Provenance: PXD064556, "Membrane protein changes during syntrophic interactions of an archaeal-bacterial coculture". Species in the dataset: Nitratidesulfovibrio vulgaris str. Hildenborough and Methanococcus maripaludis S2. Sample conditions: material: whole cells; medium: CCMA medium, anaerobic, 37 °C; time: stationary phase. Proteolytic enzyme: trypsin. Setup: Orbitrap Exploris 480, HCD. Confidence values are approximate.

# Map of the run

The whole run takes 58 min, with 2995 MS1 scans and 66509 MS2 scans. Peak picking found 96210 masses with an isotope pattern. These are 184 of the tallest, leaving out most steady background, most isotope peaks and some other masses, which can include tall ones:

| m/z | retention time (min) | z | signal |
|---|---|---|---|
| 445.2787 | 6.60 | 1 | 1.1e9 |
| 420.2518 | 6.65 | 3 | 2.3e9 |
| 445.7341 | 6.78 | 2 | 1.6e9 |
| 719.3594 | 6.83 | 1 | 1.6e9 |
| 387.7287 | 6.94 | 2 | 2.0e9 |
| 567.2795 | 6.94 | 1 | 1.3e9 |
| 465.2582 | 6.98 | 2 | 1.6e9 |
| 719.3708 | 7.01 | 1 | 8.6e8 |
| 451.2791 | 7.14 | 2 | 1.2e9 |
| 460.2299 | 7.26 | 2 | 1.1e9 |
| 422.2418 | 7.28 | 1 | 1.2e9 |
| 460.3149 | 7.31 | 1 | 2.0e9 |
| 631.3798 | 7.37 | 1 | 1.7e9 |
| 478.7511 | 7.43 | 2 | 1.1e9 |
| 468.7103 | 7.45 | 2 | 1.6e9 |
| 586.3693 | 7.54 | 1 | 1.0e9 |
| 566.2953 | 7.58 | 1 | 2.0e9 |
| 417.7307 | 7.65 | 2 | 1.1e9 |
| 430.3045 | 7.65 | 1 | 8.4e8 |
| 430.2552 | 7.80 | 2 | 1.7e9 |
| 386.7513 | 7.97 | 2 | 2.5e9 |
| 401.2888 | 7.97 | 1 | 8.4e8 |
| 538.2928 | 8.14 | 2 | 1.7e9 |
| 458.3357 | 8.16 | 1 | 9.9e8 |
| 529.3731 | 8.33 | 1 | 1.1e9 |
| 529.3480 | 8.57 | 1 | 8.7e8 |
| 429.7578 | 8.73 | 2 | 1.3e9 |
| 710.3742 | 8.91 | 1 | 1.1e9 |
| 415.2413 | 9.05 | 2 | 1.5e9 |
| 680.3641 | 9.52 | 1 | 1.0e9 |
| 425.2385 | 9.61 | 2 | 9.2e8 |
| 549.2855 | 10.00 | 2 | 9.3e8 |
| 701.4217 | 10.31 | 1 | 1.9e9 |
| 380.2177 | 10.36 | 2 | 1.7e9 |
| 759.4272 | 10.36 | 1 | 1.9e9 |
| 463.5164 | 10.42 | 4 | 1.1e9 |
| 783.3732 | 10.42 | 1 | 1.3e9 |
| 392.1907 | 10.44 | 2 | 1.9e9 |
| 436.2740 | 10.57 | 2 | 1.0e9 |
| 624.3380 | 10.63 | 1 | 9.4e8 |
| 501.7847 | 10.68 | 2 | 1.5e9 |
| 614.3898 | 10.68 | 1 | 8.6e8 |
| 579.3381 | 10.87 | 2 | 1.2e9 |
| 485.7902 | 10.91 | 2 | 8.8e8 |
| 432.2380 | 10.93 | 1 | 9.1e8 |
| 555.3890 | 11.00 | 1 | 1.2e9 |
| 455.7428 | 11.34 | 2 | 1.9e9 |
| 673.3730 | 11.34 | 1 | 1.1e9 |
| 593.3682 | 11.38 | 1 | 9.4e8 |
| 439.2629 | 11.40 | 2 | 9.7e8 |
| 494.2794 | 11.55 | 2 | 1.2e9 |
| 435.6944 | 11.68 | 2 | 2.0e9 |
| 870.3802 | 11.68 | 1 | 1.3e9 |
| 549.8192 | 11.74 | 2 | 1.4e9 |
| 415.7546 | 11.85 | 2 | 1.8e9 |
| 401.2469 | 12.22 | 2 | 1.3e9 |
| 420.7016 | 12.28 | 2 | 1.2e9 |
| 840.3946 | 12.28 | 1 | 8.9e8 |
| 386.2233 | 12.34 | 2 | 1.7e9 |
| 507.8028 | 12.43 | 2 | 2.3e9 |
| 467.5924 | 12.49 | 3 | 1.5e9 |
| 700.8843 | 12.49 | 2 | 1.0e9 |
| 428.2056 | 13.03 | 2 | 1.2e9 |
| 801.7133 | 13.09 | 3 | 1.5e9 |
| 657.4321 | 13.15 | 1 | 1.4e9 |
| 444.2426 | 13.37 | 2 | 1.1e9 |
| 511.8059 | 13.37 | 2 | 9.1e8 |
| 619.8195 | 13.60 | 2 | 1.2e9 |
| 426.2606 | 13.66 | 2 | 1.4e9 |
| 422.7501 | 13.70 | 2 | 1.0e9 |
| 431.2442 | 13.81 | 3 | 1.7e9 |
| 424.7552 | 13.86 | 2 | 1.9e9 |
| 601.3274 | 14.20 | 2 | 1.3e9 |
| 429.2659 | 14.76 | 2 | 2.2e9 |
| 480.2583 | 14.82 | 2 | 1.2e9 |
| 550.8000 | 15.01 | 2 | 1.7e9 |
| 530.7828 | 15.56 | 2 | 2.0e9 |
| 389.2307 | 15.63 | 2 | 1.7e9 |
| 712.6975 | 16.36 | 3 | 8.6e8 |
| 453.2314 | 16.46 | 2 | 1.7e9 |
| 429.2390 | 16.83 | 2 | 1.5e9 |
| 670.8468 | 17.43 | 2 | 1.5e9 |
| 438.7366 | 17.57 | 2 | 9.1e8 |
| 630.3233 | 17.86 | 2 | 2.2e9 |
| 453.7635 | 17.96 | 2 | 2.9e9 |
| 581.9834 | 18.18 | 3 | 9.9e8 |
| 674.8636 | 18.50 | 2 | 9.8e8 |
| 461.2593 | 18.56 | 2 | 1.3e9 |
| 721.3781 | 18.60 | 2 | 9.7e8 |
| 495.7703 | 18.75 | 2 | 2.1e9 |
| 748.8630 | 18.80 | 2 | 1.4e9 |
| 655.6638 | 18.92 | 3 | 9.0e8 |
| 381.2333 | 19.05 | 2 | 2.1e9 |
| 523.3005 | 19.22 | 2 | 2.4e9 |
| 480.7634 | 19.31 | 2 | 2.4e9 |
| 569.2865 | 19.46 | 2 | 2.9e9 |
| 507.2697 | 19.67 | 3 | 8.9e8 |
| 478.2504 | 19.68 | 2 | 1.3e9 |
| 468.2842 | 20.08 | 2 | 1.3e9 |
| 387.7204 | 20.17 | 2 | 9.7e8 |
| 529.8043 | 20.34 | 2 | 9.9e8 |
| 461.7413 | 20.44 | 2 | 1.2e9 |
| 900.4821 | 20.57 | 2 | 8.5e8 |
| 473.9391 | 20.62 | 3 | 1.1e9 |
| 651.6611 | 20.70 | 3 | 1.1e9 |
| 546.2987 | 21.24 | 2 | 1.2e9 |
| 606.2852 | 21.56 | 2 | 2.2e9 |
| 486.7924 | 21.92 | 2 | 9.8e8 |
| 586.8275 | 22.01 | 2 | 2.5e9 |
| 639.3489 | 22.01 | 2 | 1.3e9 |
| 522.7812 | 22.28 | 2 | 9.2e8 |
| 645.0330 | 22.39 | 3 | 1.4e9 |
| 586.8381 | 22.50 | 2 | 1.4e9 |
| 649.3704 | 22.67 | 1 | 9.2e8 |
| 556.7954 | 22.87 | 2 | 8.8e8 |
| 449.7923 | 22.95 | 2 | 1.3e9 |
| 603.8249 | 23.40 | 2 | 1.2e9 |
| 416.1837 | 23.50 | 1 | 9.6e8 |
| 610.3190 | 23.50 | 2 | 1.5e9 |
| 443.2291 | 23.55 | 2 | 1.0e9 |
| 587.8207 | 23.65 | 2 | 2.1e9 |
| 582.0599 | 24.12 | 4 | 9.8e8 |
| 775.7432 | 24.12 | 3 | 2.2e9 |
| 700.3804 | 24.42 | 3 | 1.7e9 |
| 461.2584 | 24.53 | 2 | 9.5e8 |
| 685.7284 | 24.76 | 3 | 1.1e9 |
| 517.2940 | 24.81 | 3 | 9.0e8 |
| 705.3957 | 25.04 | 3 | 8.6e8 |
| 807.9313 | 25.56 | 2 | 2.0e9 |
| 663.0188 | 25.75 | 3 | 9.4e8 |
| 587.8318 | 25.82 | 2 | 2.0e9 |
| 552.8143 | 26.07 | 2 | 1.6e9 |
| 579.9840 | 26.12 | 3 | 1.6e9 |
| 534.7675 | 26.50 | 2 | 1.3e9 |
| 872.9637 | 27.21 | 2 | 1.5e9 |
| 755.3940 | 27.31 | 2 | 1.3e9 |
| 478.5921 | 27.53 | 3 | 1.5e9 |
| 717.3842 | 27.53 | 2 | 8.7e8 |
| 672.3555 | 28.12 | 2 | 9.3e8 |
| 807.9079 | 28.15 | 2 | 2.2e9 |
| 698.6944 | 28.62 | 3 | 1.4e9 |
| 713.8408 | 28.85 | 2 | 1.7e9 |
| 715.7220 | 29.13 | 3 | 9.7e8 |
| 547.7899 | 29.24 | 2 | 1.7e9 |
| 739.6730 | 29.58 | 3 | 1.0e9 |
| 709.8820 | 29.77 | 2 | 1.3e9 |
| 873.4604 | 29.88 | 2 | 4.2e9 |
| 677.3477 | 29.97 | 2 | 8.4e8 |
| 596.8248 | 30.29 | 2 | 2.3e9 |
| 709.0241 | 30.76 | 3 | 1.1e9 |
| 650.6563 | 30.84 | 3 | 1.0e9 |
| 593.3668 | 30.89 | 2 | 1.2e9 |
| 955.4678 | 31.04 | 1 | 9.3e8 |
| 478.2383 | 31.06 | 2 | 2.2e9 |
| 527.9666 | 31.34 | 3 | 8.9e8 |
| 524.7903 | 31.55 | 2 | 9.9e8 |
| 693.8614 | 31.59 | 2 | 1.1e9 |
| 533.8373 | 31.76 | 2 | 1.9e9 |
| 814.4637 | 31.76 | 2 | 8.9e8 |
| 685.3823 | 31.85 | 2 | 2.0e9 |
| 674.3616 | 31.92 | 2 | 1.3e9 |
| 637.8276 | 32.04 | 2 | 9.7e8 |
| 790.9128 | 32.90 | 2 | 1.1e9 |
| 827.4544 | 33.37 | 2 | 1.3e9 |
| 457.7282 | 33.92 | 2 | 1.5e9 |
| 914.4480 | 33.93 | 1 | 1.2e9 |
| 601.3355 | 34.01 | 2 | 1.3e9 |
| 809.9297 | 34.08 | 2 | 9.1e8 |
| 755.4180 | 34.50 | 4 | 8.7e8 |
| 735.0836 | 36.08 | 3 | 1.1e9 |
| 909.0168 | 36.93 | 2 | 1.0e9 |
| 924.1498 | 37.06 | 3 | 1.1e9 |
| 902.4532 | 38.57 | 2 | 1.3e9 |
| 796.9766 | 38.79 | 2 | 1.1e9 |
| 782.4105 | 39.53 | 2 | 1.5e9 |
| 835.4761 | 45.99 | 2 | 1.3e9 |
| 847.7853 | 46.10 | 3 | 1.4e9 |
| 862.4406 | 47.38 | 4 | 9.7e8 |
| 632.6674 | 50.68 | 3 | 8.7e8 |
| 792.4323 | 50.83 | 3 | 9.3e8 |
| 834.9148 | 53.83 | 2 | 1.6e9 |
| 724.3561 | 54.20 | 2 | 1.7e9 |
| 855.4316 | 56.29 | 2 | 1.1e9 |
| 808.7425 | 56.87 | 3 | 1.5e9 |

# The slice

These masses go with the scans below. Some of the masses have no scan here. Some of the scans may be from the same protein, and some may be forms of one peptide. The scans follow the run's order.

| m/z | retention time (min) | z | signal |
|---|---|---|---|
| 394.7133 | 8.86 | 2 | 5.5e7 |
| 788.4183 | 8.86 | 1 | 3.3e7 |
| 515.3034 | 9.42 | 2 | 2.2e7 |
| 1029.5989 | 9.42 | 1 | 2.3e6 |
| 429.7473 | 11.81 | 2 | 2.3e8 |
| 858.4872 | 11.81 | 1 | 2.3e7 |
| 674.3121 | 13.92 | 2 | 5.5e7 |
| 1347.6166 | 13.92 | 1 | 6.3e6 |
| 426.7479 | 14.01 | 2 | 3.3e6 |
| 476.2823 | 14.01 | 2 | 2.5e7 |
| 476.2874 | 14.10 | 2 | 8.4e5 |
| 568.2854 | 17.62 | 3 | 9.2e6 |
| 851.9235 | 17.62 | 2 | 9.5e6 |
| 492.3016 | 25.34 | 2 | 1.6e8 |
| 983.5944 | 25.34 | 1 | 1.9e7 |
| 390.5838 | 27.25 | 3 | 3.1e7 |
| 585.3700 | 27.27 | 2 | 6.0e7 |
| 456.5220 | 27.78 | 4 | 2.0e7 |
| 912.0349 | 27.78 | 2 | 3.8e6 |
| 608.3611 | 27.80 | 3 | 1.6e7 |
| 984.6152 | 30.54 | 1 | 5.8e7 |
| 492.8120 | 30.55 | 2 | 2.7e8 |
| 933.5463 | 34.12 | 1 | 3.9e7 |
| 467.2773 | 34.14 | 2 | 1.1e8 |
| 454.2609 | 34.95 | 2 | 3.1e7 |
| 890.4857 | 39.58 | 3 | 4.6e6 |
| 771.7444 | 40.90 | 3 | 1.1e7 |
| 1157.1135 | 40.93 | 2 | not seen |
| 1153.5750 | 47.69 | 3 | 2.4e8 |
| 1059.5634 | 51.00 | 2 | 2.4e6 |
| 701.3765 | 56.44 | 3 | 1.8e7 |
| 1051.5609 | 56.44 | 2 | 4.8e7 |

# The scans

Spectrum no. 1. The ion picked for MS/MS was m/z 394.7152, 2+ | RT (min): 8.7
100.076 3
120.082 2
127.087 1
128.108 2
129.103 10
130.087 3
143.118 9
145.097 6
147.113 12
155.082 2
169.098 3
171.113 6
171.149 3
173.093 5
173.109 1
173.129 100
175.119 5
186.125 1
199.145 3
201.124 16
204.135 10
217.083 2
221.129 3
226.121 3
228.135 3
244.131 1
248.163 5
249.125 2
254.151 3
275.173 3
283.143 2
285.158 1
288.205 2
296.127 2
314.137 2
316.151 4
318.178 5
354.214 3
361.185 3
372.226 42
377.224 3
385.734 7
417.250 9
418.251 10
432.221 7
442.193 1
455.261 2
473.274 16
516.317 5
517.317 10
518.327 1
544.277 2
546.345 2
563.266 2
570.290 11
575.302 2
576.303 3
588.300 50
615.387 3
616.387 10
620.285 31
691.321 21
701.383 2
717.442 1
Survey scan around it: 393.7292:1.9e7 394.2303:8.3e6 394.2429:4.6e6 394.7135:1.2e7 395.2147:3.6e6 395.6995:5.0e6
Fragment assignments:
ion	m/z
y1	147.113
y2	204.135
y3	275.173
y4	372.226
y5	473.274
y6	588.300
y7	701.383
b2	201.124
b3	316.151
y1-H2O	129.103
y1-NH3	130.087
y2-H2O	186.125
y4-H2O	354.214
y5-H2O	455.261
y5-H2O 2+	228.135
y6-H2O	570.290
a2	173.129
int(PA)	169.098
int(DT)	217.083
int(PAG)	226.121
int(DTP-H2O)	296.127
int(DTP)	314.137
Call: SLDTPAGK (confidence 99%)
Likely also present: VAGMAGER (2+), giving b2 171.113, y1 175.119, y3 361.185, y4 432.221, y5 563.266, y6 620.285, y7 691.321

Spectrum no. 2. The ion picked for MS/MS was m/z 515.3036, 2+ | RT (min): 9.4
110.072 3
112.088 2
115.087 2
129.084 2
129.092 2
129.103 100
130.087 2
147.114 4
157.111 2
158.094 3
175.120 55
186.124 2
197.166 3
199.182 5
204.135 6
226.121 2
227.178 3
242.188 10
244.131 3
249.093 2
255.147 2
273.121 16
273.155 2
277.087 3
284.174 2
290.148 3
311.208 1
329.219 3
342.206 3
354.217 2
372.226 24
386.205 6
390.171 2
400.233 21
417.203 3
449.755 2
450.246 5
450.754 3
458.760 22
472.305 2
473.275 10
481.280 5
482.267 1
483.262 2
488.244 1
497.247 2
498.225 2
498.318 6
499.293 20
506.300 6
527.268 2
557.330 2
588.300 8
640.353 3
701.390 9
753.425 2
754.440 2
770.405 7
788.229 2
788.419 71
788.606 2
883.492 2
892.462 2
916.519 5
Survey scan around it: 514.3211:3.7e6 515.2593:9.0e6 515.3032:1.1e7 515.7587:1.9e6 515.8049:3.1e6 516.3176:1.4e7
Compared with scan 1, this peptide measures about 241.18 Da heavier. The peaks in common include that scan's y1, y2, y4, y5, y6 and y7. Moved by the same mass: that scan's b3 to 557.330 (b5 here).
Fragment assignments:
ion	m/z
y1	147.114
y2	204.135
y4	372.226
y5	473.275
y6	588.300
y7	701.390
y8	788.419
y9	916.519
y9 2+	458.760
b2	242.188
b3	329.219
b5	557.330
b9	883.492
y1-H2O	129.103
y1-NH3	130.087
y2-H2O	186.124
y4-H2O	354.217
y8-H2O	770.405
y8-NH3 2+	386.205
y9-H2O 2+	449.755
y9-NH3 2+	450.246
b3-H2O	311.208
prec-H2O 2+	506.300
int(PAG)	226.121
int(SLDT)	417.203
Call: IKSLDTPAGK (confidence 99%)

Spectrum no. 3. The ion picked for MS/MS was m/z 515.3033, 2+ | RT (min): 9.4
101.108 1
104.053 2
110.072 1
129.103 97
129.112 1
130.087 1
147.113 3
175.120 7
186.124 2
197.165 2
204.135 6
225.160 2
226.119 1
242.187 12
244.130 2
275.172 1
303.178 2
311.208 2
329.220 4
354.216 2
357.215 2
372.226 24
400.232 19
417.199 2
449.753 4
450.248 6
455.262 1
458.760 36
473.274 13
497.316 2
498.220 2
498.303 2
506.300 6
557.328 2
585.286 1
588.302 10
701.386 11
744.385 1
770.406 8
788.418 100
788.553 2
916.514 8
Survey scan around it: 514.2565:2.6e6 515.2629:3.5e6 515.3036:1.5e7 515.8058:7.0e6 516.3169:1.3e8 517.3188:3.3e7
Same precursor as scan 2 and at about the same time. Recurring here: scan 2's y2, y4, y5, y6, y7, y8, y9 and y9 2+.
Fragment assignments:
ion	m/z
y1	147.113
y2	204.135
y3	275.172
y4	372.226
y5	473.274
y6	588.302
y7	701.386
y8	788.418
y9	916.514
y9 2+	458.760
b2	242.187
b3	329.220
b5	557.328
y1-H2O	129.103
y1-NH3	130.087
y2-H2O	186.124
y4-H2O	354.216
y5-H2O	455.262
y8-H2O	770.406
y9-H2O 2+	449.753
y9-NH3 2+	450.248
b2-NH3	225.160
b3-H2O	311.208
prec-H2O 2+	506.300
int(PAG)	226.119
int(SLDT)	417.199
imm. K	101.108
Call: IKSLDTPAGK (confidence 99%)

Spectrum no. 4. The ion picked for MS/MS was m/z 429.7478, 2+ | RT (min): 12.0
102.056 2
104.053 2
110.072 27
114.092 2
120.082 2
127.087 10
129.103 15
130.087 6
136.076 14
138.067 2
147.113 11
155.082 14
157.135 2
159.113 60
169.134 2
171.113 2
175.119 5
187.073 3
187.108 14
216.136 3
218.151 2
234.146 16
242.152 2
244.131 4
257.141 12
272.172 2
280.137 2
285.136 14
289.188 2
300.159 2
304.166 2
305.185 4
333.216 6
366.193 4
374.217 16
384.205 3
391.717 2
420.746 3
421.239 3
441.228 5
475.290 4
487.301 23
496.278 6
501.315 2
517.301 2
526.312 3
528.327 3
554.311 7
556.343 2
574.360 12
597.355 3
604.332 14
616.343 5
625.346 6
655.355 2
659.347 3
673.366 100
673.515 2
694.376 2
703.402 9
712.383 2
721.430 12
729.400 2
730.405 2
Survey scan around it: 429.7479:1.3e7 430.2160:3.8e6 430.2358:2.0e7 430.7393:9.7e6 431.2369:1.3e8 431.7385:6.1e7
Fragment assignments:
ion	m/z
y1	147.113
y2	234.146
y3	305.185
y5	475.290
y6	574.360
y7	721.430
b2	285.136
b3	384.205
b4	441.228
b5	554.311
b6	625.346
b7	712.383
y1-H2O	129.103
y1-NH3	130.087
y2-H2O	216.136
y6-H2O	556.343
b3-H2O	366.193
b7-H2O	694.376
a2	257.141
a6	597.355
prec-H2O 2+	420.746
prec-NH3 2+	421.239
int(GLA)	242.152
int(FVG)	304.166
imm. H	110.072
imm. F	120.082
Call: HFVGLASK (confidence 99%)
Likely also present: SVGELGAAR (2+), giving y1 175.119, b2 187.108, b3 244.131, y4 374.217, y5 487.301, y6 616.343, y7 673.366

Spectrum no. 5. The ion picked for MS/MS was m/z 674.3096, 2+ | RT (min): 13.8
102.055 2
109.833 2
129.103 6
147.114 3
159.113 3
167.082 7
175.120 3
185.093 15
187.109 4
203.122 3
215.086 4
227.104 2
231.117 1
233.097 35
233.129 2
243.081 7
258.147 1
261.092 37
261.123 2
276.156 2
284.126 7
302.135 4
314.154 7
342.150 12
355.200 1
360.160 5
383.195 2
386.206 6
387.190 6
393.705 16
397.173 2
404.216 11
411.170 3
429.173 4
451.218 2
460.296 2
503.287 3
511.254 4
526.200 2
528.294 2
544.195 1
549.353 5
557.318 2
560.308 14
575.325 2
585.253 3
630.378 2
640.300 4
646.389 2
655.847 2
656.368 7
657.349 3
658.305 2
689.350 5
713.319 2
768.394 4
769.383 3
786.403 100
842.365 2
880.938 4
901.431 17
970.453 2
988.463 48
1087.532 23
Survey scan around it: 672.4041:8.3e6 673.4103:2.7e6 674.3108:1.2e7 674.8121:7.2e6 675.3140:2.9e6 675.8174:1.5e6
Fragment assignments:
ion	m/z
y1	147.114
y2	276.156
y3	404.216
y4	503.287
y5	560.308
y6	689.350
y7	786.403
y7 2+	393.705
y8	901.431
y8 2+	451.218
y9	988.463
y10	1087.532
b2	261.092
b3	360.160
y1-H2O	129.103
y2-H2O	258.147
y3-H2O	386.206
y3-NH3	387.190
y7-H2O	768.394
y7-NH3	769.383
y9-H2O	970.453
b2-H2O	243.081
b3-H2O	342.150
a1	102.055
a2	233.097
int(VS-CO)	159.113
int(VS)	187.109
int(MV-CO)	203.122
int(PE)	227.104
int(MV)	231.117
int(PEG)	284.126
int(VSD)	302.135
int(PEGV)	383.195
int(PEGVQ)	511.254
int(PEGVQE)	640.300
Call: EMVSDPEGVQEK (confidence 99%)

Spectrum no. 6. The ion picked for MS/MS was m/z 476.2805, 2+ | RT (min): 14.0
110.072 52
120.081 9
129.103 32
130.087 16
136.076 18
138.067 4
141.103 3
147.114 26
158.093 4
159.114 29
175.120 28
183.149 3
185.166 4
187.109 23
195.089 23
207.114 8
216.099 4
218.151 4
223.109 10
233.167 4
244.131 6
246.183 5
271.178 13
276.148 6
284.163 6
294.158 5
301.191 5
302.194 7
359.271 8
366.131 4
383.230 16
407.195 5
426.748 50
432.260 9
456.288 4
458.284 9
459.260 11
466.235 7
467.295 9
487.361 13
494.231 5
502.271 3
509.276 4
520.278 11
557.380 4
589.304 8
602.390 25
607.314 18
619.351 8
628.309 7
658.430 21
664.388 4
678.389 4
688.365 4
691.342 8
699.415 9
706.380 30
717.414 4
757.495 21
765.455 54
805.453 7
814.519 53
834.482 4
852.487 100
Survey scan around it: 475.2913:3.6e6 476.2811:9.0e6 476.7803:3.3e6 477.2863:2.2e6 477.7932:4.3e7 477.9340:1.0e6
Fragment assignments:
ion	m/z
y1	147.114
y2	246.183
y3	359.271
y4	487.361
y5	602.390
y6	765.455
y6 2+	383.230
y7	852.487
y7 2+	426.748
b2	187.109
b6	706.380
b7	805.453
y1-H2O	129.103
y1-NH3	130.087
y7-H2O	834.482
b6-H2O	688.365
a2	159.114
a6	678.389
int(DK)	244.131
int(SYD)	366.131
int(YDK)	407.195
int(YDKL)	520.278
imm. Y	136.076
Call: VSYDKLVK (confidence 99%)

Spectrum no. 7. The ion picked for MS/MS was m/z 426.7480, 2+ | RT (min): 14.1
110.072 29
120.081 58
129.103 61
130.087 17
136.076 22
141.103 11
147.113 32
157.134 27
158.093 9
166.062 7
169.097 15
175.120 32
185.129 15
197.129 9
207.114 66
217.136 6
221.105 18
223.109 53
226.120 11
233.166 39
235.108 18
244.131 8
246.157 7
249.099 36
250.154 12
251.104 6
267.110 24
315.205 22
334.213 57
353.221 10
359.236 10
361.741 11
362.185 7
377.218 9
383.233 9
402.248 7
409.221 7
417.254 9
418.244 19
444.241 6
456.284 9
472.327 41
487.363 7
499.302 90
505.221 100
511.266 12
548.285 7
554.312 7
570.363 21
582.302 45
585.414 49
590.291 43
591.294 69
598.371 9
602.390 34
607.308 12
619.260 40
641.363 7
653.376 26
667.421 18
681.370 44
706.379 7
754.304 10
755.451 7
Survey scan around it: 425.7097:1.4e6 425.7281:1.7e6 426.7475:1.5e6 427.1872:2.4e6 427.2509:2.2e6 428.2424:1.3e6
Compared with scan 6, this peptide measures about 99.07 Da lighter. The two peak together, so the shorter may have broken off the longer in the ion source. Shared peaks include scan 6's y1, y4, y5 and y6 2+. Shifted by that mass: scan 6's b6 to 607.308 (b5 here), b7 to 706.379 (b6 here).
Fragment assignments:
ion	m/z
y1	147.113
y4	487.363
y5	602.390
y6 2+	383.233
b2	251.104
b5	607.308
b6	706.379
y1-H2O	129.103
y1-NH3	130.087
b5-NH3	590.291
a2	223.109
imm. Y	136.076
Call: SYDKLVK (confidence 70%)

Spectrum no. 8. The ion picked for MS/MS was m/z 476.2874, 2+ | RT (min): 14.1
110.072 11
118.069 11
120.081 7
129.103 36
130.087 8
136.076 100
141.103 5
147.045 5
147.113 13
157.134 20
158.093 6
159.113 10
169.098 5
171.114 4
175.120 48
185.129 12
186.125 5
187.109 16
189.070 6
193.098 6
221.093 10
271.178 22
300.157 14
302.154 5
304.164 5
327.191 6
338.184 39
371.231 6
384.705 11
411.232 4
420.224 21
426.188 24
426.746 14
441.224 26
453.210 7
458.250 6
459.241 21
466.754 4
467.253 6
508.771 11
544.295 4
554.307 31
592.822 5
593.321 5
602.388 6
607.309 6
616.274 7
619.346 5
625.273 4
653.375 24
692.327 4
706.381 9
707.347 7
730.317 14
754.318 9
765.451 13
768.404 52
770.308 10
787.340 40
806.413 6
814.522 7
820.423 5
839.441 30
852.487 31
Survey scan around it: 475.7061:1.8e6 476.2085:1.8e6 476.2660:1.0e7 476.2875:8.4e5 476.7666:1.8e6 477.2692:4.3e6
The same precursor as scan 6 and at about the same time. The peaks in common include that scan's b2, b6, y1, y5, y6, y7 and y7 2+.
Fragment assignments:
ion	m/z
y1	147.113
y5	602.388
y6	765.451
y7	852.487
y7 2+	426.746
b2	187.109
b6	706.381
y1-H2O	129.103
y1-NH3	130.087
b2-H2O	169.098
a2	159.113
imm. Y	136.076
Call: VSYDKLVK (confidence 90%)
Likely also present: LADVLHER (2+), giving y1 175.120, b2 185.129, b3 300.157, y2 304.164, y3 441.224, y4 554.307, y5 653.375, y6 768.404, y7 839.441

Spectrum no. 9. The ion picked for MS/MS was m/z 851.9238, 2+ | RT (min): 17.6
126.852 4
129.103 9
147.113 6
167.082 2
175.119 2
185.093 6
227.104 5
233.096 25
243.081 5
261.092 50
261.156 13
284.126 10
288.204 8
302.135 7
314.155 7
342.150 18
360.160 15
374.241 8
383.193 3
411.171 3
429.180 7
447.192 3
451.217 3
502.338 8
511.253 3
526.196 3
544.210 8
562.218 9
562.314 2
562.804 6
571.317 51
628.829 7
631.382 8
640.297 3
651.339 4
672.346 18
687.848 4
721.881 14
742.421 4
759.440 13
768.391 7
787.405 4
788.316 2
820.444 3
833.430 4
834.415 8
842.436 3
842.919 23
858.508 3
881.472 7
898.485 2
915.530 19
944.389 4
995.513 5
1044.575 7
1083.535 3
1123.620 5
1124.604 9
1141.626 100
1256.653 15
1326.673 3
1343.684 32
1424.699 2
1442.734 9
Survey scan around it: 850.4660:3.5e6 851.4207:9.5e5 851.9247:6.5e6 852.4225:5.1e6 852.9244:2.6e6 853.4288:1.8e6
Compared with scan 5, the neutral mass is about 355.23 Da heavier. Shared peaks include scan 5's b2, b3 and y1. Moved by the same mass: scan 5's y2 to 631.382 (y5 here), y3 to 759.440 (y6 here), y4 to 858.508 (y7 here), y5 to 915.530 (y8 here), y6 to 1044.575 (y9 here).
Fragment assignments:
ion	m/z
y1	147.113
y2	261.156
y3	374.241
y4	502.338
y5	631.382
y6	759.440
y7	858.508
y8	915.530
y9	1044.575
y10	1141.626
y10 2+	571.317
y11	1256.653
y11 2+	628.829
y12	1343.684
y12 2+	672.346
y13 2+	721.881
y14 2+	787.405
b2	261.092
b3	360.160
b4	447.192
b5	562.218
b7	788.316
y1-H2O	129.103
y10-H2O	1123.620
y10-NH3	1124.604
y10-H2O 2+	562.314
y10-NH3 2+	562.804
b2-H2O	243.081
b3-H2O	342.150
b4-H2O	429.180
b5-H2O	544.210
a2	233.096
prec-H2O 2+	842.919
int(PE)	227.104
int(PEG)	284.126
int(VSD)	302.135
int(PEGV)	383.193
int(PEGVQ)	511.253
int(PEGVQE)	640.297
Call: EMVSDPEGVQEKLNK (confidence 99%)

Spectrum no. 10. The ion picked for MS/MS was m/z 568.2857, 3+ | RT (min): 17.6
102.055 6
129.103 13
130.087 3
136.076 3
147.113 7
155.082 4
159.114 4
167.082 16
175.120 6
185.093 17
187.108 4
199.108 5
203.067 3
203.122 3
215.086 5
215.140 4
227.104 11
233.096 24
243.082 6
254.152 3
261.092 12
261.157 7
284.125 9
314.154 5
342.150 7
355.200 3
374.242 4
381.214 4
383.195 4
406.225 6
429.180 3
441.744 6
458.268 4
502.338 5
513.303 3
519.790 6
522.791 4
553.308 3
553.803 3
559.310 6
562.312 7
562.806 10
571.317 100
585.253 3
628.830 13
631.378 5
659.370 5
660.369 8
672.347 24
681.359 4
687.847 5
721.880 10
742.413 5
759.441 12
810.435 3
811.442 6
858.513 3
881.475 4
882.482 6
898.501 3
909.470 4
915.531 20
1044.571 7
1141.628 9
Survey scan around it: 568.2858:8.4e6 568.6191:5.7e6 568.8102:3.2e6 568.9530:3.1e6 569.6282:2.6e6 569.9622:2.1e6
Same neutral mass as scan 9, at another charge and at about the same time. Recurring here: scan 9's y7, y8, y9, y10, y10 2+, y11 2+, y12 2+ and y13 2+.
Fragment assignments:
ion	m/z
y1	147.113
y2	261.157
y3	374.242
y4	502.338
y5	631.378
y6	759.441
y7	858.513
y8	915.531
y8 2+	458.268
y9	1044.571
y9 2+	522.791
y10	1141.628
y10 2+	571.317
y11 2+	628.830
y12 2+	672.347
y13 2+	721.880
b2	261.092
y1-H2O	129.103
y1-NH3	130.087
y6-NH3	742.413
y8-NH3	898.501
y10-H2O 2+	562.312
y10-NH3 2+	562.806
b2-H2O	243.082
b3-H2O	342.150
b4-H2O	429.180
a1	102.055
a2	233.096
int(VS-CO)	159.114
int(VS)	187.108
int(PE-CO)	199.108
int(SD)	203.067
int(PE)	227.104
int(PEG)	284.125
int(PEGV)	383.195
Call: EMVSDPEGVQEKLNK (confidence 99%)

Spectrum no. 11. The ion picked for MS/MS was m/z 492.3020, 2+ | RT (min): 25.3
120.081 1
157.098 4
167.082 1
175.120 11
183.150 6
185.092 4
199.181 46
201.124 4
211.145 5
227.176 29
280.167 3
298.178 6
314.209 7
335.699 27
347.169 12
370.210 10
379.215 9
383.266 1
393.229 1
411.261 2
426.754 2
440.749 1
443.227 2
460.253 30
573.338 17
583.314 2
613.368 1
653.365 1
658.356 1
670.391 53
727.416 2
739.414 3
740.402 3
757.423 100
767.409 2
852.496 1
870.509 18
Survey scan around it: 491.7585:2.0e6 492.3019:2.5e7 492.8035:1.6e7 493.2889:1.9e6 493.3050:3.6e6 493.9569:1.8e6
Fragment assignments:
ion	m/z
y1	175.120
y3	347.169
y4	460.253
y5	573.338
y6	670.391
y6 2+	335.699
y7	757.423
y7 2+	379.215
y8	870.509
b2	227.176
b3	314.209
b4	411.261
y4-NH3	443.227
y6-NH3	653.365
y7-H2O	739.414
y7-NH3	740.402
y7-H2O 2+	370.210
y8-H2O	852.496
y8-H2O 2+	426.754
a2	199.181
a4	383.266
int(SP-CO)	157.098
int(SP-H2O)	167.082
int(PI-CO)	183.150
int(SP)	185.092
int(LS)	201.124
int(PI)	211.145
int(LSP-H2O)	280.167
int(LSP)	298.178
Call: ILSPIIGDR (confidence 99%)

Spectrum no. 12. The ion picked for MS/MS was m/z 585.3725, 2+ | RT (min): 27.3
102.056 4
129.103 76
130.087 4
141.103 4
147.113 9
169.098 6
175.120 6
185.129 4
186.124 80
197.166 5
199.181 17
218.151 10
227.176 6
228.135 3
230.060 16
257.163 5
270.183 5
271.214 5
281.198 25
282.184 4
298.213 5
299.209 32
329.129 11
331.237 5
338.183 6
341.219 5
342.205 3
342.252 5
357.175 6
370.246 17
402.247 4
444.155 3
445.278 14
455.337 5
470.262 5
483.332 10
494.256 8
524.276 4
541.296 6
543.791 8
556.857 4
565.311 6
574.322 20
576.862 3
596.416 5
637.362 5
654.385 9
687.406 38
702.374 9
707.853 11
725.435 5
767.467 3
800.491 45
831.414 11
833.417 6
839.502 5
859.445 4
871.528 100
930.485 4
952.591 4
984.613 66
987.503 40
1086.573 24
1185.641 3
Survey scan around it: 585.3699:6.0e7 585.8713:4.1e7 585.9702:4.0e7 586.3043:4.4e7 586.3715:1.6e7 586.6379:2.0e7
Fragment assignments:
ion	m/z
y1	147.113
y2	218.151
y3	331.237
y4	445.278
y5	574.322
y6	687.406
y7	800.491
y8	871.528
y9	984.613
y10 2+	556.857
b2	186.124
b3	299.209
b4	370.246
b5	483.332
b6	596.416
b8	839.502
b9	952.591
y1-H2O	129.103
y1-NH3	130.087
b2-NH3	169.098
b3-H2O	281.198
b3-NH3	282.184
a3	271.214
a4	342.252
a5	455.337
int(IA)	185.129
int(LL-CO)	199.181
int(LL)	227.176
int(NL)	228.135
int(IAL)	298.213
int(LEN)	357.175
int(LLEN)	470.262
imm. E	102.056
Call: GKIALLENLAK (confidence 99%)

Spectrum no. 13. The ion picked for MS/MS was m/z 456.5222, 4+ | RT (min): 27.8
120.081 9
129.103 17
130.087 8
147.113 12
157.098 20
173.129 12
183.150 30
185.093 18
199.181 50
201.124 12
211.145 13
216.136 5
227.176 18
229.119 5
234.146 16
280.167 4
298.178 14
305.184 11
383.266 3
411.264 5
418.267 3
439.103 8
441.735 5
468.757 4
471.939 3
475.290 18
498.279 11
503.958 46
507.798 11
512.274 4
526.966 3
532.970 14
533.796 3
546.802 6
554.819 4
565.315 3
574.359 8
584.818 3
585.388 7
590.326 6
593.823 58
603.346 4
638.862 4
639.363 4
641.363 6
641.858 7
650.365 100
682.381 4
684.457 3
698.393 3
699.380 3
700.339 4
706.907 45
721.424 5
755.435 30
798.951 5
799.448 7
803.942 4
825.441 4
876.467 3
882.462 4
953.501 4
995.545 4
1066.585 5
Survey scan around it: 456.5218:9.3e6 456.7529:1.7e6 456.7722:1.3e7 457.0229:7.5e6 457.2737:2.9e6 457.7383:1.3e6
Against scan 11, the neutral mass is about 839.47 Da heavier. The peaks in common include scan 11's b2 and b4. Moved by the same mass, divided by the ion's charge: scan 11's y6 2+ to 755.435 (y14 2+ here), y7 2+ to 798.951 (y15 2+ here).
Fragment assignments:
ion	m/z
y1	147.113
y2	234.146
y3	305.184
y4	418.267
y5	475.290
y6	574.359
y7	721.424
y9 2+	507.798
y10 2+	565.315
y11 2+	593.823
y12 2+	650.365
y13 2+	706.907
y14 2+	755.435
y14 3+	503.958
y15 2+	798.951
y15 3+	532.970
b2	227.176
b4	411.264
y1-H2O	129.103
y1-NH3	130.087
y2-H2O	216.136
y4-NH3 2+	201.124
y11-H2O 2+	584.818
y12-H2O 2+	641.363
y12-NH3 2+	641.858
y13-NH3 2+	698.393
a2	199.181
a4	383.266
int(VG)	157.098
int(PI-CO)	183.150
int(SP)	185.093
int(PI)	211.145
int(LSP-H2O)	280.167
int(LSP)	298.178
imm. F	120.081
y15 2+ iso1	799.448
Call: ILSPIIGDRHFVGLASK (confidence 99%)

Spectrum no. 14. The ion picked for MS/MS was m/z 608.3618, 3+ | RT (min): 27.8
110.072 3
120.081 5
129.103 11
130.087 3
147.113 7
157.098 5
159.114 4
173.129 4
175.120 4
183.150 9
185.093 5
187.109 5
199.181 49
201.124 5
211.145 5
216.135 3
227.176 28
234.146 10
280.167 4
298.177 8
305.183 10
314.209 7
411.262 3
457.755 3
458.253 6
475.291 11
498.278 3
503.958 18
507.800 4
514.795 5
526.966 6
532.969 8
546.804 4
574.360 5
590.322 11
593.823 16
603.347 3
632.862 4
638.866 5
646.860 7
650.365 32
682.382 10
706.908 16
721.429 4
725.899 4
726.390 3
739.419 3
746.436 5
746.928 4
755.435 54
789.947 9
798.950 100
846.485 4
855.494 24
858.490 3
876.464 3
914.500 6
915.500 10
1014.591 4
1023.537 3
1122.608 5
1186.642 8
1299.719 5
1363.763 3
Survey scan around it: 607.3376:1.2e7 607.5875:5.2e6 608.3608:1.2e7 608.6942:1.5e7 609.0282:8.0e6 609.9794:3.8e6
Same neutral mass as scan 13, in a different charge state and at about the same time. Recurring here: scan 13's y9 2+, y11 2+, y12 2+, y13 2+, y14 2+, y14 3+, y15 2+ and y15 3+.
Fragment assignments:
ion	m/z
y1	147.113
y2	234.146
y3	305.183
y5	475.291
y6	574.360
y7	721.429
y8	858.490
y9	1014.591
y9 2+	507.800
y11	1186.642
y11 2+	593.823
y12	1299.719
y12 2+	650.365
y13 2+	706.908
y14 2+	755.435
y14 3+	503.958
y15 2+	798.950
y15 3+	532.969
y16 2+	855.494
b2	227.176
b3	314.209
b4	411.262
y1-H2O	129.103
y1-NH3	130.087
y2-H2O	216.135
y4-NH3 2+	201.124
y14-H2O 2+	746.436
y14-NH3 2+	746.928
y15-H2O 2+	789.947
y16-H2O 2+	846.485
a2	199.181
int(VG)	157.098
int(PI-CO)	183.150
int(SP)	185.093
int(PI)	211.145
int(LSP-H2O)	280.167
int(LSP)	298.177
imm. H	110.072
imm. F	120.081
Call: ILSPIIGDRHFVGLASK (confidence 99%)

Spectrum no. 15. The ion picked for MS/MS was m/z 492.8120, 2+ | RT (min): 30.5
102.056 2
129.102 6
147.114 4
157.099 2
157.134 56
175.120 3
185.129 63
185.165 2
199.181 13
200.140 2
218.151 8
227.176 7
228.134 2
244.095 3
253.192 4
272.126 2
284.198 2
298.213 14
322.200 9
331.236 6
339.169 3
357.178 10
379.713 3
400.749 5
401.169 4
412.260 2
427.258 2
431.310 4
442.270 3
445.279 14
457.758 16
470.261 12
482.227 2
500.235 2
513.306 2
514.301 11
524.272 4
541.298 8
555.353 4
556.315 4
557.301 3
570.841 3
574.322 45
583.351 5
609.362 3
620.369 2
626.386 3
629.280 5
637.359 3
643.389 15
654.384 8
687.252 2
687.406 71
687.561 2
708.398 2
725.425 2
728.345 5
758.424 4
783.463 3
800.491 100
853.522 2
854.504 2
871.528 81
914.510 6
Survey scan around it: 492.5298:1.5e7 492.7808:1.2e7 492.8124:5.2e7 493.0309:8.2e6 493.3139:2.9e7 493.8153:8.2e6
Compared with scan 12, the neutral mass is about 185.12 Da lighter. Shared peaks include that scan's y1, y2, y3, y4, y5, y6, y7 and y8. Moved by the same mass: scan 12's b4 to 185.129 (b2 here), b5 to 298.213 (b3 here), b8 to 654.384 (b6 here).
Fragment assignments:
ion	m/z
y1	147.114
y2	218.151
y3	331.236
y4	445.279
y5	574.322
y6	687.406
y7	800.491
y7 2+	400.749
y8	871.528
b2	185.129
b3	298.213
b6	654.384
y1-H2O	129.102
y2-H2O	200.140
y5-H2O	556.315
y7-NH3	783.463
y8-H2O	853.522
y8-NH3	854.504
y8-H2O 2+	427.258
b6-NH3	637.359
a2	157.134
a6	626.386
int(LL-CO)	199.181
int(LL)	227.176
int(NL)	228.134
int(EN)	244.095
int(LEN-H2O)	339.169
int(LEN)	357.178
int(LLEN)	470.261
imm. E	102.056
Call: IALLENLAK (confidence 99%)
Likely also present: VGDEVEVVILGVDPDKKR (4+), giving b2 157.099, y1 175.120, b3 272.126, b4 401.169, y3 431.310, b5 500.235, b6 629.280, y5 643.389, b7 728.345, y6 758.424, y8 914.510

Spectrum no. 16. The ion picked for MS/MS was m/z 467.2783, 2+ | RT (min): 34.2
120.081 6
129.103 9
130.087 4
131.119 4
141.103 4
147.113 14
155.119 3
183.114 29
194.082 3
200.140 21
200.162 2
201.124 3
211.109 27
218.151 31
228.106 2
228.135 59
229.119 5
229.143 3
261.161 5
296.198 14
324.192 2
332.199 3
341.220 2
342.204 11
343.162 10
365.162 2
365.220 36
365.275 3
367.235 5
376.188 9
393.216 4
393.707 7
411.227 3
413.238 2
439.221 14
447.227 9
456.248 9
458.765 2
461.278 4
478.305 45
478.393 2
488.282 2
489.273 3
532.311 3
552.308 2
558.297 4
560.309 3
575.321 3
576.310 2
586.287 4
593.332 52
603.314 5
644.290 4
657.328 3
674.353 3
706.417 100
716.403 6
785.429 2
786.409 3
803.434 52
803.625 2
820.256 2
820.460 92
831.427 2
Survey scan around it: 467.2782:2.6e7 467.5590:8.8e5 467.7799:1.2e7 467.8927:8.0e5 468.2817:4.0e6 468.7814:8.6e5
Fragment assignments:
ion	m/z
y1	147.113
y2	218.151
y3	365.220
y4	478.305
y5	593.332
y6	706.417
y7	820.460
b2	228.135
b3	341.220
b4	456.248
b6	716.403
y1-H2O	129.103
y1-NH3	130.087
y2-NH3	201.124
y4-NH3	461.278
y5-H2O	575.321
y5-NH3	576.310
y7-NH3	803.434
b2-NH3	211.109
b3-NH3	324.192
b4-NH3	439.221
b5-NH3	552.308
a2	200.140
prec-NH3 2+	458.765
int(LD)	229.119
int(LF)	261.161
int(LFA)	332.199
int(LDL)	342.204
int(NLD)	343.162
int(DLF)	376.188
int(DLFA)	447.227
int(LDLF)	489.273
imm. F	120.081
Call: LNLDLFAK (confidence 99%)

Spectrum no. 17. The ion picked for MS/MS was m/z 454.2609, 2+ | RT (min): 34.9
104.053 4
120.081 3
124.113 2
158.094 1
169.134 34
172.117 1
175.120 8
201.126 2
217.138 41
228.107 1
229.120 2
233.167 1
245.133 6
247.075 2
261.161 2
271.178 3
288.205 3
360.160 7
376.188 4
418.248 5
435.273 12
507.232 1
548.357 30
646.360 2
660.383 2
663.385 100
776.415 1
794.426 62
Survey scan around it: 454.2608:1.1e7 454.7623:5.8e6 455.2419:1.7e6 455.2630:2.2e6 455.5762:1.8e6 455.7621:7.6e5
Fragment assignments:
ion	m/z
y1	175.120
y2	288.205
y3	435.273
y4	548.357
y5	663.385
y6	794.426
b2	245.133
b3	360.160
y1-NH3	158.094
y2-NH3	271.178
y3-NH3	418.248
y5-NH3	646.360
y6-H2O	776.415
a2	217.138
int(DI-CO)	201.126
int(DI)	229.120
int(IF-CO)	233.167
int(MD)	247.075
int(IF)	261.161
int(DIF)	376.188
int(MDIF)	507.232
imm. M	104.053
imm. F	120.081
Call: IMDIFLR (confidence 99%)

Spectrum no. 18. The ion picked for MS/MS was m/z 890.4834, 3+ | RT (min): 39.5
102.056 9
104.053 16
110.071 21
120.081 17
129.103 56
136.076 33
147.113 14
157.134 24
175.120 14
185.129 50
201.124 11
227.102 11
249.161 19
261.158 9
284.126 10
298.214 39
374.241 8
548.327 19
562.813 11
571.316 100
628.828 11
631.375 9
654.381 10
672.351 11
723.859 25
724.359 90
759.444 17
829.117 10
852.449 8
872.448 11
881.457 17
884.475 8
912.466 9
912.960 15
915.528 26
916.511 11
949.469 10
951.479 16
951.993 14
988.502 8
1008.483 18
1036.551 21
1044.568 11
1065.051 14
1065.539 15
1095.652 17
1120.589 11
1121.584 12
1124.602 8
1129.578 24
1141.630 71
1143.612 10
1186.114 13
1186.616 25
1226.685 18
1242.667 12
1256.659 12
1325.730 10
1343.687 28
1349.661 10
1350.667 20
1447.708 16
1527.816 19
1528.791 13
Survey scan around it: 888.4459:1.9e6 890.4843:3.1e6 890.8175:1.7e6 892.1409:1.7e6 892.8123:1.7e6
Fragment assignments:
ion	m/z
y1	147.113
y2	261.158
y3	374.241
y5	631.375
y6	759.444
y8	915.528
y9	1044.568
y10	1141.630
y10 2+	571.316
y11	1256.659
y11 2+	628.828
y12	1343.687
y12 2+	672.351
y17 2+	951.479
y19 2+	1065.051
y20 2+	1129.578
y21 2+	1186.114
y22 2+	1242.667
y23 3+	852.449
b2	185.129
b3	298.214
b6	654.381
b10	1095.652
b10 2+	548.327
b11	1226.685
b14	1527.816
y1-H2O	129.103
y10-NH3	1124.602
a2	157.134
prec-NH3 3+	884.475
int(PE)	227.102
int(PEG)	284.126
imm. E	102.056
imm. M	104.053
y21 2+ iso1	1186.616
Call: IALLENLAKEMVSDPEGVQEKLNK via the M+1 peak (confidence 99%)

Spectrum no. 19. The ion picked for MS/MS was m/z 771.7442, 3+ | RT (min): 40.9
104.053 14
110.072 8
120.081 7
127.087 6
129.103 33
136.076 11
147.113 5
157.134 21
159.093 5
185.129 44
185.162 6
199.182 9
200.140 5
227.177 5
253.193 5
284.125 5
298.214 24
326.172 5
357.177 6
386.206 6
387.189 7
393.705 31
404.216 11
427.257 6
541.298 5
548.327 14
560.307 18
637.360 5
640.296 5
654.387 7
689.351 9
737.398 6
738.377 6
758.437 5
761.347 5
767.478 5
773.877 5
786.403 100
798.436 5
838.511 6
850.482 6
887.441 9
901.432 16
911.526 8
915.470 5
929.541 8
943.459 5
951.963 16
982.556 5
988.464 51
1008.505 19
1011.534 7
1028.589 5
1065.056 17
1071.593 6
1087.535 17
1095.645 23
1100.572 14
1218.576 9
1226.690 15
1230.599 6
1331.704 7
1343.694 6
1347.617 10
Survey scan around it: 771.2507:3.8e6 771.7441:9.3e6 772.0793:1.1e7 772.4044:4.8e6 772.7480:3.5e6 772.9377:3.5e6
Compared with scan 5, the neutral mass is about 965.61 Da heavier. Recurring here: scan 5's y3, y5, y6, y7, y7 2+, y8, y9 and y10. Moved by the same mass: that scan's b2 to 1226.690 (b11 here).
Fragment assignments:
ion	m/z
y1	147.113
y3	404.216
y5	560.307
y6	689.351
y7	786.403
y7 2+	393.705
y8	901.432
y9	988.464
y10	1087.535
y11	1218.576
y12	1347.617
y14 2+	773.877
y16 2+	887.441
y17 2+	951.963
y18 2+	1008.505
y19 2+	1065.056
y20 2+	1100.572
b2	185.129
b3	298.214
b6	654.387
b7	767.478
b8	838.511
b10	1095.645
b10 2+	548.327
b11	1226.690
y1-H2O	129.103
y3-H2O	386.206
y3-NH3	387.189
y17-NH3 2+	943.459
b6-NH3	637.360
a2	157.134
int(LL-CO)	199.182
int(AK)	200.140
int(LL)	227.177
int(PEG)	284.125
int(LEN)	357.177
int(ALLE)	427.257
int(PEGVQE)	640.296
imm. M	104.053
Call: IALLENLAKEMVSDPEGVQEK (confidence 99%)

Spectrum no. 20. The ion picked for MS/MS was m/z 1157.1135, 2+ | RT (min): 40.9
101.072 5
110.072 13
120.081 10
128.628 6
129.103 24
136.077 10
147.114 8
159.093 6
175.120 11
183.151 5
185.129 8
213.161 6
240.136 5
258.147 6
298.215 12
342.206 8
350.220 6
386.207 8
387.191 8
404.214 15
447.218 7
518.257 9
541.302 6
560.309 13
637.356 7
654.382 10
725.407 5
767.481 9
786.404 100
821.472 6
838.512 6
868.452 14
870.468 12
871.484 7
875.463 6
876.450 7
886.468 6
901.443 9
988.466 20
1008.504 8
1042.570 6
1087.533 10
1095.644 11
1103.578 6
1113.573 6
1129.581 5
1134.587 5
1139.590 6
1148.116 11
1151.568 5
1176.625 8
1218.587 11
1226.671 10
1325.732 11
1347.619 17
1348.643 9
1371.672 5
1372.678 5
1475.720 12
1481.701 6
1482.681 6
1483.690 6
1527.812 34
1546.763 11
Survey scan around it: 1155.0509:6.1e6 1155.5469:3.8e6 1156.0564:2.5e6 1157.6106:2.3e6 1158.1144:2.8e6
Same neutral mass as scan 19, at another charge and at about the same time. The peaks in common include that scan's y5, y7, y8, y9, y10, y11, y12 and y18 2+.
Fragment assignments:
ion	m/z
y1	147.114
y3	404.214
y5	560.309
y7	786.404
y8	901.443
y9	988.466
y10	1087.533
y11	1218.587
y12	1347.619
y13	1475.720
y14	1546.763
y18 2+	1008.504
b2	185.129
b3	298.215
b6	654.382
b7	767.481
b8	838.512
b10	1095.644
b11	1226.671
b12	1325.732
b14	1527.812
y1-H2O	129.103
y2-H2O	258.147
y3-H2O	386.207
y3-NH3	387.191
b6-NH3	637.356
b8-NH3	821.472
b16-H2O 2+	868.452
prec-H2O 2+	1148.116
imm. Q	101.072
Call: IALLENLAKEMVSDPEGVQEK (confidence 99%)

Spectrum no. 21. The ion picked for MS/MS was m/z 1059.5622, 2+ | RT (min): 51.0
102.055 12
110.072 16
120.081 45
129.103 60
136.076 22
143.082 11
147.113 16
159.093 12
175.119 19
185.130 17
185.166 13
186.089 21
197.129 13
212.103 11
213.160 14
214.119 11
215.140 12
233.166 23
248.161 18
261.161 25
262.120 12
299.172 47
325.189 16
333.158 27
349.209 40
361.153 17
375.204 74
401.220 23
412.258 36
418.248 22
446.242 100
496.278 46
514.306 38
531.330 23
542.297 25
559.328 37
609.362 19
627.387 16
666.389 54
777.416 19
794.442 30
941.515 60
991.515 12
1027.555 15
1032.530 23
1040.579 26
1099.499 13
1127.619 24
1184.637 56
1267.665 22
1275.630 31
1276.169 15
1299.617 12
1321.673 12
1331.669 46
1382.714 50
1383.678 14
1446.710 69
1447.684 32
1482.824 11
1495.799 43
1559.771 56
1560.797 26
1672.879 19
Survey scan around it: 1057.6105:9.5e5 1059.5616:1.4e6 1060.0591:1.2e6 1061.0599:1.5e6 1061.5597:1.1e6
Fragment assignments:
ion	m/z
y1	147.113
y2	248.161
y3	349.209
y4	496.278
y5	609.362
y6	666.389
y7	794.442
y8	941.515
y9	1040.579
y10	1127.619
y11	1184.637
y12	1331.669
y13	1446.710
y14	1559.771
y15	1672.879
b2	261.161
b3	375.204
b4	446.242
b5	559.328
y1-H2O	129.103
y7-NH3	777.416
b5-NH3	542.297
a2	233.166
a4	418.248
a5	531.330
prec-CH4SO 2+	1027.555
int(AL)	185.130
int(NA)	186.089
int(FN)	262.120
int(NAL)	299.172
int(FNA)	333.158
int(NALL)	412.258
imm. F	120.081
Call: LFNALLDM(+15.99)GSVFQGLFTTK (confidence 99%)

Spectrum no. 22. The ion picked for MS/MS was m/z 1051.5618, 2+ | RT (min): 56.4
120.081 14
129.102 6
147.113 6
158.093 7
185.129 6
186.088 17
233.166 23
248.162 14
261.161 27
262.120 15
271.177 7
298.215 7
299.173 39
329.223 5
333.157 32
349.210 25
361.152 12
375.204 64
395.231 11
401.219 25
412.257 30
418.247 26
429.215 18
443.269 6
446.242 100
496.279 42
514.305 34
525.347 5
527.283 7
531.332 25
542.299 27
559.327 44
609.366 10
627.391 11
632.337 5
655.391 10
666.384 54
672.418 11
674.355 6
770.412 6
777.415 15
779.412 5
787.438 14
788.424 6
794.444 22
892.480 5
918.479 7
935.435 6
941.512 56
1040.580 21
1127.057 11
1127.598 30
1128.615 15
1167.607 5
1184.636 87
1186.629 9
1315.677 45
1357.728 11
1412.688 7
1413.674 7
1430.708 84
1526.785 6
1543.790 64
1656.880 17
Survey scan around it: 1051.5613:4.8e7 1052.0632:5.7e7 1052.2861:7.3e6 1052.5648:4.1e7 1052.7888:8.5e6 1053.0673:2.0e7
Compared with scan 21, this peptide measures about 16.00 Da lighter. The peaks in common include scan 21's y3, y4, y5, y6, y7, y8, y9 and y11. Moved by the same mass: scan 21's y12 to 1315.677, y13 to 1430.708, y14 to 1543.790, y15 to 1656.880.
Fragment assignments:
ion	m/z
y1	147.113
y2	248.162
y3	349.210
y4	496.279
y5	609.366
y6	666.384
y7	794.444
y8	941.512
y9	1040.580
y11	1184.636
y12	1315.677
y13	1430.708
y14	1543.790
y15	1656.880
b2	261.161
b3	375.204
b4	446.242
b5	559.327
b7	787.438
b8	918.479
y1-H2O	129.102
y7-NH3	777.415
y11-NH3	1167.607
y13-H2O	1412.688
y13-NH3	1413.674
b4-NH3	429.215
b5-NH3	542.299
b7-NH3	770.412
a2	233.166
a4	418.247
a5	531.332
int(NA-CO)	158.093
int(AL)	185.129
int(NA)	186.088
int(FN)	262.120
int(ALL)	298.215
int(NAL)	299.173
int(FNA)	333.157
int(NALL)	412.257
imm. F	120.081
Call: LFNALLDMGSVFQGLFTTK (confidence 99%)

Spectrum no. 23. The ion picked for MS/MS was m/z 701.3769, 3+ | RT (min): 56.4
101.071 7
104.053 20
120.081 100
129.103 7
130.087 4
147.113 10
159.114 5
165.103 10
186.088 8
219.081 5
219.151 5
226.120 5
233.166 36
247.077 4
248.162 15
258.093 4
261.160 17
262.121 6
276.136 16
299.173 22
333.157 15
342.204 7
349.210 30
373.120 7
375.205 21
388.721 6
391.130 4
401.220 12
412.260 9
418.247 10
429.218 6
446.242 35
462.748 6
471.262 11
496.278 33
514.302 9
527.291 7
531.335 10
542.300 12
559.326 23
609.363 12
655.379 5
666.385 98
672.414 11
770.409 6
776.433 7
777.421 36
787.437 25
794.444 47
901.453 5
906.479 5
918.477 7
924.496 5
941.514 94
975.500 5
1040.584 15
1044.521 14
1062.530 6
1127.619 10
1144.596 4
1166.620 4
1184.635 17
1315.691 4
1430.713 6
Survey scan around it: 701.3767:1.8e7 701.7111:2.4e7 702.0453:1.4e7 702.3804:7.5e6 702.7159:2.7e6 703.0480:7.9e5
The same neutral mass as scan 22, in a different charge state and at about the same time. Recurring here: scan 22's y4, y5, y6, y7, y8, y9, y11 and y13.
Fragment assignments:
ion	m/z
y1	147.113
y2	248.162
y3	349.210
y4	496.278
y5	609.363
y6	666.385
y7	794.444
y8	941.514
y8 2+	471.262
y9	1040.584
y10	1127.619
y11	1184.635
y13	1430.713
b2	261.160
b3	375.205
b4	446.242
b5	559.326
b6	672.414
b7	787.437
b8	918.477
b9	975.500
b10	1062.530
y1-H2O	129.103
y1-NH3	130.087
y7-H2O	776.433
y7-NH3	777.421
y7-H2O 2+	388.721
y8-NH3	924.496
y8-NH3 2+	462.748
y11-H2O	1166.620
b4-NH3	429.218
b5-NH3	542.300
b6-NH3	655.379
b7-NH3	770.409
b8-NH3	901.453
b10-H2O	1044.521
a2	233.166
a4	418.247
a5	531.335
int(NA)	186.088
int(DM-CO)	219.081
int(DM)	247.077
int(FN)	262.121
int(FQ)	276.136
int(NAL)	299.173
int(FNA)	333.157
int(LLD)	342.204
int(DMGS)	391.130
int(NALL)	412.260
imm. Q	101.071
imm. M	104.053
imm. F	120.081
Call: LFNALLDMGSVFQGLFTTK (confidence 99%)

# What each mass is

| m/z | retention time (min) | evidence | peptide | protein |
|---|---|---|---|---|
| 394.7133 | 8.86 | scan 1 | SLDTPAGK | Glycolate oxidase iron-sulfur subunit (Q726S8) |
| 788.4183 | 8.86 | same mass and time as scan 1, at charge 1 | SLDTPAGK | Glycolate oxidase iron-sulfur subunit (Q726S8) |
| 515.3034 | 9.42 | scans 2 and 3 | IKSLDTPAGK | Glycolate oxidase iron-sulfur subunit (Q726S8) |
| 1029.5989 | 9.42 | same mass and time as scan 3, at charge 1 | IKSLDTPAGK | Glycolate oxidase iron-sulfur subunit (Q726S8) |
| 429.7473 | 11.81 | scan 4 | HFVGLASK | Glycolate oxidase iron-sulfur subunit (Q726S8) |
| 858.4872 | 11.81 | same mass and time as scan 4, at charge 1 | HFVGLASK | Glycolate oxidase iron-sulfur subunit (Q726S8) |
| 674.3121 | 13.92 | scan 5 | EMVSDPEGVQEK | Glycolate oxidase iron-sulfur subunit (Q726S8) |
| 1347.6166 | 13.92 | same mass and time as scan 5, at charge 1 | EMVSDPEGVQEK | Glycolate oxidase iron-sulfur subunit (Q726S8) |
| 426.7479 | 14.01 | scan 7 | SYDKLVK (uncertain) | Glycolate oxidase iron-sulfur subunit (Q726S8), if the peptide is right |
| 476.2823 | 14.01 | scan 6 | VSYDKLVK | Glycolate oxidase iron-sulfur subunit (Q726S8) |
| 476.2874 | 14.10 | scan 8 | VSYDKLVK | Glycolate oxidase iron-sulfur subunit (Q726S8) |
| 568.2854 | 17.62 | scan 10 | EMVSDPEGVQEKLNK | Glycolate oxidase iron-sulfur subunit (Q726S8) |
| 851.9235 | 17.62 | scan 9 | EMVSDPEGVQEKLNK | Glycolate oxidase iron-sulfur subunit (Q726S8) |
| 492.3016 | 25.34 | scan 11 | ILSPIIGDR | Glycolate oxidase iron-sulfur subunit (Q726S8) |
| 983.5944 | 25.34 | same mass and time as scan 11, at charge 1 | ILSPIIGDR | Glycolate oxidase iron-sulfur subunit (Q726S8) |
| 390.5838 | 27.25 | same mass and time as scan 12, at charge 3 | GKIALLENLAK | Glycolate oxidase iron-sulfur subunit (Q726S8) |
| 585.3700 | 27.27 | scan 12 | GKIALLENLAK | Glycolate oxidase iron-sulfur subunit (Q726S8) |
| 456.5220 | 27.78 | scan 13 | ILSPIIGDRHFVGLASK | Glycolate oxidase iron-sulfur subunit (Q726S8) |
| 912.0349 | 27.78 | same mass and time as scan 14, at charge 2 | ILSPIIGDRHFVGLASK | Glycolate oxidase iron-sulfur subunit (Q726S8) |
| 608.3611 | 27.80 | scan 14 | ILSPIIGDRHFVGLASK | Glycolate oxidase iron-sulfur subunit (Q726S8) |
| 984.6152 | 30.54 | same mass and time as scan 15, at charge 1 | IALLENLAK | Glycolate oxidase iron-sulfur subunit (Q726S8) |
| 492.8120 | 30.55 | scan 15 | IALLENLAK | Glycolate oxidase iron-sulfur subunit (Q726S8) |
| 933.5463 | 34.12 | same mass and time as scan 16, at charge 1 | LNLDLFAK | Glycolate oxidase iron-sulfur subunit (Q726S8) |
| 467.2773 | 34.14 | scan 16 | LNLDLFAK | Glycolate oxidase iron-sulfur subunit (Q726S8) |
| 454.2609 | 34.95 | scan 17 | IMDIFLR | Glycolate oxidase iron-sulfur subunit (Q726S8) |
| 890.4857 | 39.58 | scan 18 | IALLENLAKEMVSDPEGVQEKLNK via the M+1 peak | Glycolate oxidase iron-sulfur subunit (Q726S8) |
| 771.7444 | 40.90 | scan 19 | IALLENLAKEMVSDPEGVQEK | Glycolate oxidase iron-sulfur subunit (Q726S8) |
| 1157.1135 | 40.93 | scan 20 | IALLENLAKEMVSDPEGVQEK | Glycolate oxidase iron-sulfur subunit (Q726S8) |
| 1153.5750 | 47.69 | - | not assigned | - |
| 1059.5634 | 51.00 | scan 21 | LFNALLDM(+15.99)GSVFQGLFTTK | Glycolate oxidase iron-sulfur subunit (Q726S8) |
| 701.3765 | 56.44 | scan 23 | LFNALLDMGSVFQGLFTTK | Glycolate oxidase iron-sulfur subunit (Q726S8) |
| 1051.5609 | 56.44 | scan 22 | LFNALLDMGSVFQGLFTTK | Glycolate oxidase iron-sulfur subunit (Q726S8) |

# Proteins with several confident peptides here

- Scans 1, 2, 3, 4, 5, 6, 8, 9, 10, 11, 12, 13, 14, 15, 16, 17, 18, 19, 20, 21, 22 and 23: 15 peptides of Glycolate oxidase iron-sulfur subunit (DVU_3028, Q726S8, Nitratidesulfovibrio vulgaris). These scans cover residues 37-62, 79-85, 113-131, 143-159, 165-174 and 229-244 of its 422 residues. Scan 7 may belong here too.